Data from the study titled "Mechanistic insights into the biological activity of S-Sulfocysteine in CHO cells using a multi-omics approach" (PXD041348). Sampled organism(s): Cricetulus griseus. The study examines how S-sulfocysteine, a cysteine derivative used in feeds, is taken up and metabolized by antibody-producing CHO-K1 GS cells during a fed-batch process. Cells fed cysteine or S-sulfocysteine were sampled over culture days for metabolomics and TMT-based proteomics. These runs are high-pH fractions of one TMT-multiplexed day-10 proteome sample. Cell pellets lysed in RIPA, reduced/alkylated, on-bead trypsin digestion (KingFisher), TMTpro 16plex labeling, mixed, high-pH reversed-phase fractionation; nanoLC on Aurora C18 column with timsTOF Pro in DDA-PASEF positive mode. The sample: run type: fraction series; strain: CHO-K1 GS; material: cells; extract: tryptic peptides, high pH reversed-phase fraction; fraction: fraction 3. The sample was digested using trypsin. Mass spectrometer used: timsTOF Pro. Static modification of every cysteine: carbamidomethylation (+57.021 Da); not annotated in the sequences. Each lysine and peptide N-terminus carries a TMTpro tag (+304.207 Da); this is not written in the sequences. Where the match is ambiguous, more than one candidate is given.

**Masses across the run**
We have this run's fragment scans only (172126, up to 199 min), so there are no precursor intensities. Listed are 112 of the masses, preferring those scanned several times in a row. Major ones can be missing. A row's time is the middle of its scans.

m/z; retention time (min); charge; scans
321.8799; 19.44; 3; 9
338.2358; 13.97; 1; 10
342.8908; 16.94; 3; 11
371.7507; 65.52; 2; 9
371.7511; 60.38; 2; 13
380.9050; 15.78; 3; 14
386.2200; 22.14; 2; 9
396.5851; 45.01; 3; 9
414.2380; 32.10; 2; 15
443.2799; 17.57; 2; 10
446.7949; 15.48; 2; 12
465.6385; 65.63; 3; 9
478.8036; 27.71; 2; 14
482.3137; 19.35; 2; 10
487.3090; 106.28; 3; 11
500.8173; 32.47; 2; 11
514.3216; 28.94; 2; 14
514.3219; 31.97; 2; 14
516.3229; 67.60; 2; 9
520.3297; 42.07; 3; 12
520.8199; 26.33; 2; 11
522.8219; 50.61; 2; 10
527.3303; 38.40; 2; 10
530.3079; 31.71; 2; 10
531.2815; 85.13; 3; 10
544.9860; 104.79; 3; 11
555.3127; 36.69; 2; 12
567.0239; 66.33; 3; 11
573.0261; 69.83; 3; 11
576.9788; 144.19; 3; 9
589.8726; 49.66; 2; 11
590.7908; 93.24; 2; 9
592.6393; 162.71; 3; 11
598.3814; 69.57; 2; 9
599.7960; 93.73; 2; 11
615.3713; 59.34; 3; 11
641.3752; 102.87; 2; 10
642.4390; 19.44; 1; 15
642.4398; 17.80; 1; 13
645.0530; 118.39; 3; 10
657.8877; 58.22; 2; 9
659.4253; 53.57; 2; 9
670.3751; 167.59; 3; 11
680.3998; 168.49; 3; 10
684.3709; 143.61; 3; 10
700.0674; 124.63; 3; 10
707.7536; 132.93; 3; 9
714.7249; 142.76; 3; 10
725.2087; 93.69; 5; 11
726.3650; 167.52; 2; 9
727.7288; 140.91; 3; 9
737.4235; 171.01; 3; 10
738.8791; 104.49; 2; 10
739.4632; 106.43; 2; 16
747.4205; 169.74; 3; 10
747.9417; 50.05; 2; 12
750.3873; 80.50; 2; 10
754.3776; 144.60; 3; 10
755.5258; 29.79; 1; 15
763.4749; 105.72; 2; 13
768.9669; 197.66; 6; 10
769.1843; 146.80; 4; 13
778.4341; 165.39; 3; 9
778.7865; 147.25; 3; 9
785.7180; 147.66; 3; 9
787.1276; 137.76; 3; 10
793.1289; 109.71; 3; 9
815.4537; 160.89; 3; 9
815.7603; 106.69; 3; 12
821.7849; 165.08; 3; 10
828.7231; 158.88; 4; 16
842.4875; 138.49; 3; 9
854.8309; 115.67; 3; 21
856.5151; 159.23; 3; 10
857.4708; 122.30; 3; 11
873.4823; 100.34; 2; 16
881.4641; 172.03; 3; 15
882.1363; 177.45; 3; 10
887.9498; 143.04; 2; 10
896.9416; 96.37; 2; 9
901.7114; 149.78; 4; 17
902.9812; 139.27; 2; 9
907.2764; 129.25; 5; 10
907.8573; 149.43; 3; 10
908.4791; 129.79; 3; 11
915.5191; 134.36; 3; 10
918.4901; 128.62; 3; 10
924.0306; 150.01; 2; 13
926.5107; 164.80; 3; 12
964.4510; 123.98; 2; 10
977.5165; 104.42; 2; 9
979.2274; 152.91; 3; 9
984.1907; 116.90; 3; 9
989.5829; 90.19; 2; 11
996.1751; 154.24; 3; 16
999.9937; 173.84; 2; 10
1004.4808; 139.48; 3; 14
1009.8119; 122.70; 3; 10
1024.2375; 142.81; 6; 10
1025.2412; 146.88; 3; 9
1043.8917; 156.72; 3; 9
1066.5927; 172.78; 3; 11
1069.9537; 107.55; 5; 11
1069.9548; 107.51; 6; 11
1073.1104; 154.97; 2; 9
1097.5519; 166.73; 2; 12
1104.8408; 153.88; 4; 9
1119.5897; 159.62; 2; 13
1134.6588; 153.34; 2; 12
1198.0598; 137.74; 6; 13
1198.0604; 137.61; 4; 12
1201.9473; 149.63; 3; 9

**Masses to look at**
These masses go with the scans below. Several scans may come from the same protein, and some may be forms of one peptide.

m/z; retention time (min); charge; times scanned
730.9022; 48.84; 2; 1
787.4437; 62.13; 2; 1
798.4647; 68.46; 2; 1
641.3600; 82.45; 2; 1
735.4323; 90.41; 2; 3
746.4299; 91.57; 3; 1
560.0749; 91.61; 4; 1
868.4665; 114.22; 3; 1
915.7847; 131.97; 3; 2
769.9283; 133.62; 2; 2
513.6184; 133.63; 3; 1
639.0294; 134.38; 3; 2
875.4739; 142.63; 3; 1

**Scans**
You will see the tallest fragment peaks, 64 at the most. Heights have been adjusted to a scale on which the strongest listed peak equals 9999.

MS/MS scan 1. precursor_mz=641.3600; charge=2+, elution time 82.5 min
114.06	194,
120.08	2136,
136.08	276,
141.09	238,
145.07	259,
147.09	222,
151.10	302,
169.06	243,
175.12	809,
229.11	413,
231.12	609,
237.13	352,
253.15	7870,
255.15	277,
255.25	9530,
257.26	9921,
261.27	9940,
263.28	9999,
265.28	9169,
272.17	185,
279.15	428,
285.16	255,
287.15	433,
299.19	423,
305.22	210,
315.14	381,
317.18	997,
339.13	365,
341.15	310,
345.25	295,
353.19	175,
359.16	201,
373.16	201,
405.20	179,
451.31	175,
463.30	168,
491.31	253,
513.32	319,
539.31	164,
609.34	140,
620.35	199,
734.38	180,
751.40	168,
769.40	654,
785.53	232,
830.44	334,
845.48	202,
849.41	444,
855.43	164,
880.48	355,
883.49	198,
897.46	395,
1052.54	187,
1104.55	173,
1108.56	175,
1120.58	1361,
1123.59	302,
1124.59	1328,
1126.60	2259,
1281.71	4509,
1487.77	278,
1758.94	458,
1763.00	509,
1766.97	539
Rank 1: FSTEQLPR
Match confidence: probable, 90%
Alternative assignments: none in contention
From: Transcription factor A, mitochondrial (Tfam, A0A8C2MNZ5)
Peak assignments: 272.17 y2, 513.32 y4, 830.44 y7, 539.31 b2, 769.40 b4, 897.46 b5, 255.15 y2-17, 751.40 b4-18, 1281.71 precursor, 120.08 immonium F

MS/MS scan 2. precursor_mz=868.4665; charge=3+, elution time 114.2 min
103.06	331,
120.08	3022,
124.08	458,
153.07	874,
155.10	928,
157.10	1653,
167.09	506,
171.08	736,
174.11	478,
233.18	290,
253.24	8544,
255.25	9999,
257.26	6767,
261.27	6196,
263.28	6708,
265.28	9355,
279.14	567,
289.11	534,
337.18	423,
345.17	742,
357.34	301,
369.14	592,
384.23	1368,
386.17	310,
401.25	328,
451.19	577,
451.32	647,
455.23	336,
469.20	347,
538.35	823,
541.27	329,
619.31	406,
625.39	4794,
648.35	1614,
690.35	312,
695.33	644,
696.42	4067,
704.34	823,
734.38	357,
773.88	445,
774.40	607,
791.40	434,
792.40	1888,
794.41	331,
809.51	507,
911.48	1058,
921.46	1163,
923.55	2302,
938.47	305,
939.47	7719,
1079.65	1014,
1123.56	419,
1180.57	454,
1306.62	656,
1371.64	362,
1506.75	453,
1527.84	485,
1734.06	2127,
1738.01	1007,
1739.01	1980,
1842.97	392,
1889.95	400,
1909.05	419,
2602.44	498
Rank 1: VEDGSFPSGGSTVGVNLASSK
Match confidence: secure, 99%
Alternative assignments: none in contention
From: Protein enabled homolog (Enah, A0A9J7G2B2)
Peak assignments: 451.32 y1, 538.35 y2, 625.39 y3, 696.42 y4, 809.51 y5, 923.55 y6, 1079.65 y8, 648.35 b3, 792.40 b5, 939.47 b6, 1123.56 b8, 1180.57 b9, 774.40 b5-18, 921.46 b6-18, 1306.62 b11-18, 1506.75 b13-18, 1889.95 b17-18, 911.48 a6, 289.11 SGGS internal, 384.23 GVNL internal, 386.17 PSGGS internal, 120.08 immonium F

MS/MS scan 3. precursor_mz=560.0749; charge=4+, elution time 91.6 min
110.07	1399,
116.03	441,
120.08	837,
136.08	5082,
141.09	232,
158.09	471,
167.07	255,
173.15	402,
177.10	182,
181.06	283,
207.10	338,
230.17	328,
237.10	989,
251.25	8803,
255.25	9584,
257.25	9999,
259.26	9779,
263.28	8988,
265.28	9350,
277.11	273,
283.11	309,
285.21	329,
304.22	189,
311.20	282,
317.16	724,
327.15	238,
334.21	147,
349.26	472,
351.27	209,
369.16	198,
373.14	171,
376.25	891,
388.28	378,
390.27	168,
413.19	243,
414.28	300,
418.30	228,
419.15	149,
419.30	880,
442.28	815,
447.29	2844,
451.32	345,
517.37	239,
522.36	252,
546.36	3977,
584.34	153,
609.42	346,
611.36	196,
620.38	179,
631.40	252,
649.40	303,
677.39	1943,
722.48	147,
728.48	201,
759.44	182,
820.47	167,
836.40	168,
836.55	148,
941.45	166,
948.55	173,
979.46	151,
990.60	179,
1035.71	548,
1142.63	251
Rank 1: AAVMVYDDANKK
Match confidence: probable, 90%
Alternative assignments: none in contention
From: Protein enabled homolog (Enah, A0A9J7G2B2)
Peak assignments: 451.32 y1, 376.25 b1, 447.29 b2, 546.36 b3, 677.39 b4, 419.30 a2, 649.40 a4, 136.08 immonium Y

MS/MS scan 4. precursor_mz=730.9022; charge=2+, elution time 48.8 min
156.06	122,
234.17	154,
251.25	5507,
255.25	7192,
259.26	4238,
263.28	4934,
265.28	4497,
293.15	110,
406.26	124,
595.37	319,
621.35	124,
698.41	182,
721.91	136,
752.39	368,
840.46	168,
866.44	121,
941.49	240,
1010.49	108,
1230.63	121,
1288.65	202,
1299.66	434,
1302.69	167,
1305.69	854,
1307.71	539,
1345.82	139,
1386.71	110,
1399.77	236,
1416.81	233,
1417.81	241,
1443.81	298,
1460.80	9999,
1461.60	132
Rank 1: TNTMNGSK
Match confidence: probable, 90%
Alternative assignments: none in contention
From: Protein enabled homolog (Enah, A0A9J7G2B2)
Peak assignments: 595.37 y3, 840.46 y5, 941.49 y6, 406.26 b1, 621.35 b3, 752.39 b4, 866.44 b5, 1010.49 b7, 721.91 precursor-18^2+, 1460.80 precursor

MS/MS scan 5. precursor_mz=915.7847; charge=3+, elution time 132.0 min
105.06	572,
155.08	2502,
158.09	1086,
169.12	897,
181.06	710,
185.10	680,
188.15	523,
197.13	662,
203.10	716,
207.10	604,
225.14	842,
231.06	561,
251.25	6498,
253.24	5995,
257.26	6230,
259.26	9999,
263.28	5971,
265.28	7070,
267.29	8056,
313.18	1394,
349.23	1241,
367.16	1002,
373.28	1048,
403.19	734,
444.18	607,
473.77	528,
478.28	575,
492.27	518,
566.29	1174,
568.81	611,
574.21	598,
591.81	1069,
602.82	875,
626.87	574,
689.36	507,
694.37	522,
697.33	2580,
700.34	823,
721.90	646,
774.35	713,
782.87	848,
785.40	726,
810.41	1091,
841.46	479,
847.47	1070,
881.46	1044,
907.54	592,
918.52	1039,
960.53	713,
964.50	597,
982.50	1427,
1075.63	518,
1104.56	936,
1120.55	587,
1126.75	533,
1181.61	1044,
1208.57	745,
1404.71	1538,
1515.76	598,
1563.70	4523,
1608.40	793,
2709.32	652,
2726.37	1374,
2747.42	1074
Rank 1: TCMIATISPGMASCENTLNTLR
Match confidence: probable, 90%
Alternative assignments: none in contention
From: Kinesin-like protein (Kif2a, A0A8C2LI09)
Peak assignments: 960.53 y8, 1120.55 y9, 1563.70 y14, 566.29 b2, 697.33 b3, 810.41 b4, 881.46 b5, 982.50 b6, 158.09 y1-17, 964.50 b6-18

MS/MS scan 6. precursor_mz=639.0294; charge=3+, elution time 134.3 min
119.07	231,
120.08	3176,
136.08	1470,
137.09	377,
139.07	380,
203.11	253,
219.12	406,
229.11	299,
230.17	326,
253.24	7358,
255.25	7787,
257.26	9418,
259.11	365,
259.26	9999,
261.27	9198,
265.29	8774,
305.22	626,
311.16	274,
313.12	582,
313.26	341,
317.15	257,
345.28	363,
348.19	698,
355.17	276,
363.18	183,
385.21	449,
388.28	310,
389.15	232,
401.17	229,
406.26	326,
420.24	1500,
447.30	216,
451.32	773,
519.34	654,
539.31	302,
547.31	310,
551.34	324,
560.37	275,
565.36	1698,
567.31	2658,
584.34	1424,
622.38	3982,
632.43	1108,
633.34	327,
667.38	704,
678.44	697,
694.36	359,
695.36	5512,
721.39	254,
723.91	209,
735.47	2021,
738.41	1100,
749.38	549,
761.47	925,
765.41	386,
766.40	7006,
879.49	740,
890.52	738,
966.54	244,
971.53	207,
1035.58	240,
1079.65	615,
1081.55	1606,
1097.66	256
Rank 1: DFQAISDVIGNK
Match confidence: secure, 99%
Alternative assignments: none in contention
From: REST corepressor 1 (A0A8C2MNB4)
Peak assignments: 451.32 y1, 565.36 y2, 622.38 y3, 735.47 y4, 420.24 b1, 567.31 b2, 695.36 b3, 766.40 b4, 879.49 b5, 1081.55 b7, 749.38 b4-17, 539.31 a2, 667.38 a3, 738.41 a4, 385.21 DVIG internal, 120.08 immonium F

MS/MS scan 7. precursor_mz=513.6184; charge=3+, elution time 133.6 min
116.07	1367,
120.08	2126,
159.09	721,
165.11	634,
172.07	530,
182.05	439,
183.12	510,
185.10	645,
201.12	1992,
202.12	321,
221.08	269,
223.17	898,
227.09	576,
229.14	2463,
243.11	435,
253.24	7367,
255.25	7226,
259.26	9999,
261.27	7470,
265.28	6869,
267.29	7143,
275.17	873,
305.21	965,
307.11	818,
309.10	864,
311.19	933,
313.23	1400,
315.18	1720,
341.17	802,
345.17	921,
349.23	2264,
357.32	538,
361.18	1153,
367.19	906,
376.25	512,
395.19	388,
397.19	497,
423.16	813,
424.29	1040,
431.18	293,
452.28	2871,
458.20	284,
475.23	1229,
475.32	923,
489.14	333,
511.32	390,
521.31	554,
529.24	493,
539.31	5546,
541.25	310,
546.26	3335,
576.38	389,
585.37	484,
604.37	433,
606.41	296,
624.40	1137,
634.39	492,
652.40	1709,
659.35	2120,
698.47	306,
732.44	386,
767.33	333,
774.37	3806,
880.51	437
Rank 1: FSLIDLAGNER
Match confidence: secure, 99%
Alternative assignments: none in contention
From: Kinesin-like protein (Kif2a, A0A8C2LI09)
Peak assignments: 475.23 y4, 546.26 y5, 659.35 y6, 774.37 y7, 452.28 b1, 539.31 b2, 652.40 b3, 880.51 b5, 458.20 y4-17, 529.24 y5-17, 521.31 b2-18, 634.39 b3-18, 424.29 a1, 511.32 a2, 624.40 a3, 243.11 AGN internal, 305.21 intact tag

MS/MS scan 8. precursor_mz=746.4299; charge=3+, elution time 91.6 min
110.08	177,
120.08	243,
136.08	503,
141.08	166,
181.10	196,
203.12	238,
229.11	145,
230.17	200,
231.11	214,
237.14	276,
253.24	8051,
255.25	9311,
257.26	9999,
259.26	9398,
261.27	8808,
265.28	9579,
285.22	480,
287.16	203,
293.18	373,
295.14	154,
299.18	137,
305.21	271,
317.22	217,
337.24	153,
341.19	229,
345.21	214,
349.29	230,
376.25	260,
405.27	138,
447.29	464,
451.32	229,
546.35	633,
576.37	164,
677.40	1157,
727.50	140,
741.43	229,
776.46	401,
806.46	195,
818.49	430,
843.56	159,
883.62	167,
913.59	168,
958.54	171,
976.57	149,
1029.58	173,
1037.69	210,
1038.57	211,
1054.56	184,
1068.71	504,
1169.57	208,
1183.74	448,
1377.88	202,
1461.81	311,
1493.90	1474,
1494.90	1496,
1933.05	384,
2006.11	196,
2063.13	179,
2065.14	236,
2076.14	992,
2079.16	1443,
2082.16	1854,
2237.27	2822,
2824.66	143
The same neutral mass as scan 3, in a different charge state and at about the same time. Shared peaks include scan 3's b1, b2, b3, b4 and y1.
Rank 1: AAVMVYDDANKK
Match confidence: probable, 90%
Alternative assignments: none in contention
From: Protein enabled homolog (Enah, A0A9J7G2B2)
Peak assignments: 451.32 y1, 883.62 y2, 1068.71 y4, 1183.74 y5, 1461.81 y7, 376.25 b1, 447.29 b2, 546.35 b3, 677.40 b4, 776.46 b5, 1054.56 b7, 1169.57 b8, 2237.27 precursor, 136.08 immonium Y, 305.21 intact tag

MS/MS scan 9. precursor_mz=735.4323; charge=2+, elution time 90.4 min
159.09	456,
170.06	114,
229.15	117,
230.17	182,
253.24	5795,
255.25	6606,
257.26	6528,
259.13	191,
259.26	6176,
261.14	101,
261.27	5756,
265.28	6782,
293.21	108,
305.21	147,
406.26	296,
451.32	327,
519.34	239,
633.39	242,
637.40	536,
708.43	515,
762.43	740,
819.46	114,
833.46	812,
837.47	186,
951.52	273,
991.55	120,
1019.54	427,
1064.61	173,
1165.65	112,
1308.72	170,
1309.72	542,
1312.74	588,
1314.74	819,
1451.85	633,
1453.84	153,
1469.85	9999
Rank 1: TINEAWK
Match confidence: probable, 90%
Alternative assignments: none in contention
From: Transcription factor A, mitochondrial (Tfam, A0A8C2MNZ5)
Peak assignments: 451.32 y1, 637.40 y2, 708.43 y3, 837.47 y4, 951.52 y5, 1064.61 y6, 406.26 b1, 519.34 b2, 633.39 b3, 762.43 b4, 833.46 b5, 1019.54 b6, 819.46 y4-18, 991.55 a6, 1469.85 precursor, 305.21 intact tag

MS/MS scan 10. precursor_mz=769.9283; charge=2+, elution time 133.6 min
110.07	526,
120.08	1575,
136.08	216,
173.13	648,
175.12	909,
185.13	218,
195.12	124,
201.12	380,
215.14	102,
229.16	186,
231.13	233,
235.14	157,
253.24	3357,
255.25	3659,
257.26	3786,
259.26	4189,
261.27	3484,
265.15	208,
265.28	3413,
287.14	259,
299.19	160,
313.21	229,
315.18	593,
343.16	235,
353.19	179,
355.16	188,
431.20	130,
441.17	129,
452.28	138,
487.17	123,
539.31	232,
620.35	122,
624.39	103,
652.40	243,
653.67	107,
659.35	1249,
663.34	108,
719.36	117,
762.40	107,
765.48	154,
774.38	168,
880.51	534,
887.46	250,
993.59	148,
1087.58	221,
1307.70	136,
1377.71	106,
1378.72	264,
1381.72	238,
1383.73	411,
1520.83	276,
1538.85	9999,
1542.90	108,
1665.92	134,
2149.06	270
Same neutral mass as scan 7, in a different charge state and at about the same time. The peaks in common include that scan's b1, b2, b3, b5, y6 and y7.
Rank 1: FSLIDLAGNER
Match confidence: probable, 90%
Alternative assignments: none in contention
From: Kinesin-like protein (Kif2a, A0A8C2LI09)
Peak assignments: 175.12 y1, 659.35 y6, 774.38 y7, 887.46 y8, 1087.58 y10, 452.28 b1, 539.31 b2, 652.40 b3, 765.48 b4, 880.51 b5, 993.59 b6, 287.14 y2-17, 1538.85 precursor, 120.08 immonium F

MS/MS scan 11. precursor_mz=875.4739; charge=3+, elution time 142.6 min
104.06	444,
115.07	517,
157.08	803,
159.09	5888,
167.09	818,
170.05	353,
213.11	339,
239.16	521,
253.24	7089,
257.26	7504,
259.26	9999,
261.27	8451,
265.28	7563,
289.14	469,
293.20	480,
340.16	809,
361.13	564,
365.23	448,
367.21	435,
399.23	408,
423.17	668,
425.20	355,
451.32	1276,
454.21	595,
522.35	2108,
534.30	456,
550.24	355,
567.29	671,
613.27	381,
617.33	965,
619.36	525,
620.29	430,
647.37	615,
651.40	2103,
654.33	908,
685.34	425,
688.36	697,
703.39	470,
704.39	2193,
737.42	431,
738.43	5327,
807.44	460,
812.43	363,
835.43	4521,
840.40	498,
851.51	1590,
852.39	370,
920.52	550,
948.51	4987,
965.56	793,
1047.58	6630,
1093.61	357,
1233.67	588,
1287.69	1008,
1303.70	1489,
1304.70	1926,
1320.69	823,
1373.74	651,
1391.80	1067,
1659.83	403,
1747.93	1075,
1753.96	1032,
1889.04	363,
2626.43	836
Rank 1: DNLGMLVWSPNQNLSEAK
Match confidence: secure, 99%
Alternative assignments: none in contention
From: REST corepressor 1 (A0A8C2MNB4)
Peak assignments: 451.32 y1, 522.35 y2, 651.40 y3, 738.43 y4, 851.51 y5, 965.56 y6, 1093.61 y7, 1304.70 y9, 647.37 b3, 704.39 b4, 835.43 b5, 948.51 b6, 1047.58 b7, 1233.67 b8, 1320.69 b9, 1659.83 b12, 1287.69 y9-17, 1373.74 y10-18, 619.36 a3, 920.52 a6, 340.16 PNQ internal, 567.29 PNQNL internal, 159.09 immonium W

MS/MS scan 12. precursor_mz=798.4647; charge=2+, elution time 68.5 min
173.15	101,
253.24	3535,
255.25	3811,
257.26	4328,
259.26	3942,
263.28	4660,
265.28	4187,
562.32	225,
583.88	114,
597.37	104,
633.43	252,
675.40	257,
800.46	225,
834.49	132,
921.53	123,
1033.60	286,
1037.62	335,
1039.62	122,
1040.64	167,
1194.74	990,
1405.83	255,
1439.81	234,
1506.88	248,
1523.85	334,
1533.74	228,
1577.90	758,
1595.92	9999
Rank 1: QELSKPNTA
Match confidence: probable, 90%
Alternative assignments: none in contention
From: Protein enabled homolog (Enah, A0A9J7G2B2)
Peak assignments: 834.49 y5, 921.53 y6, 562.32 b2, 675.40 b3, 1194.74 b5, 1405.83 b7, 1506.88 b8, 1595.92 precursor

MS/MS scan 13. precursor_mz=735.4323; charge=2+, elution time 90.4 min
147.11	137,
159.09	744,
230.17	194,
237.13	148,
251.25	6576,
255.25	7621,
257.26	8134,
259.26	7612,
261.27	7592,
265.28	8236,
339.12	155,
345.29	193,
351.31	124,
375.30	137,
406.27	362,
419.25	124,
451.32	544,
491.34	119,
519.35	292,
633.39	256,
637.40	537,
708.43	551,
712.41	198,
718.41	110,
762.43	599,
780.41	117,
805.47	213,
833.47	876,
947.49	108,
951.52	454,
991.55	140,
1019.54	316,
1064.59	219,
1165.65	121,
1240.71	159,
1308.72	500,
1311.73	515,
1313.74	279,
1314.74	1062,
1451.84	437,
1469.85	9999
The same precursor as scan 9 and at about the same time. Recurring here: scan 9's b4, b5, b6, y1, y2, y3, y5 and y6.
Rank 1: TINEAWK
Match confidence: probable, 90%
Alternative assignments: none in contention
From: Transcription factor A, mitochondrial (Tfam, A0A8C2MNZ5)
Peak assignments: 451.32 y1, 637.40 y2, 708.43 y3, 419.25 y4^2+, 951.52 y5, 1064.59 y6, 406.27 b1, 519.35 b2, 633.39 b3, 762.43 b4, 833.47 b5, 1019.54 b6, 805.47 a5, 991.55 a6, 1469.85 precursor, 159.09 immonium W

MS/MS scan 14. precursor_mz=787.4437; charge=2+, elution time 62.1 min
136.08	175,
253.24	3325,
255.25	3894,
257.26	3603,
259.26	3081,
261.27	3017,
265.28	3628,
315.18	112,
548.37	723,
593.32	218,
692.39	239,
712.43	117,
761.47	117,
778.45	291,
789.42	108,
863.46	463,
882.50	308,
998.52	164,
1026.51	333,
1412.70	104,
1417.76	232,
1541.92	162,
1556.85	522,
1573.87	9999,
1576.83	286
Rank 1: SSNVGNYPK
Match confidence: favoured, 75%
Alternative assignments: none in contention
From: Transcription factor A, mitochondrial (Tfam, A0A8C2MNZ5), if the peptide is right
Peak assignments: 548.37 y2, 882.50 y5, 593.32 b3, 692.39 b4, 863.46 b6, 1026.51 b7, 998.52 a7, 778.45 precursor-18^2+, 1573.87 precursor, 136.08 immonium Y

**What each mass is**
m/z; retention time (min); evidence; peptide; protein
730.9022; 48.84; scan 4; TNTMNGSK; Enah
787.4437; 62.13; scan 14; SSNVGNYPK (uncertain); Tfam, if the peptide is right
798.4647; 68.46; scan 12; QELSKPNTA; Enah
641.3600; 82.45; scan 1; FSTEQLPR; Tfam
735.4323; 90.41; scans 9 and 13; TINEAWK; Tfam
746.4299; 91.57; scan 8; AAVMVYDDANKK; Enah
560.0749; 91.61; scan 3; AAVMVYDDANKK; Enah
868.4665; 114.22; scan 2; VEDGSFPSGGSTVGVNLASSK; Enah
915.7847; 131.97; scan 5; TCMIATISPGMASCENTLNTLR; Kif2a
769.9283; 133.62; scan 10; FSLIDLAGNER; Kif2a
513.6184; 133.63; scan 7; FSLIDLAGNER; Kif2a
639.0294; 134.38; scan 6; DFQAISDVIGNK; REST corepressor 1 (A0A8C2MNB4)
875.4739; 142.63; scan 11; DNLGMLVWSPNQNLSEAK; REST corepressor 1 (A0A8C2MNB4)

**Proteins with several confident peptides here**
- Scans 1, 9 and 13: 2 peptides of Transcription factor A, mitochondrial (Tfam, A0A8C2MNZ5). These scans cover residues 60-67 and 184-190 of its 243 residues. Scan 14 may belong here too.
- Scans 2, 3, 4, 8 and 12: 4 peptides of Protein enabled homolog (Enah, A0A9J7G2B2). These scans cover residues 61-72, 678-698, 771-778 and 833-841 of its 841 residues.
- Scans 5, 7 and 10: 2 peptides of Kinesin-like protein (Kif2a, A0A8C2LI09). These scans cover residues 452-462 and 523-544 of its 743 residues.
- Scans 6 and 11: 2 peptides of REST corepressor 1 (A0A8C2MNB4). These scans cover residues 130-147 and 403-414 of its 491 residues.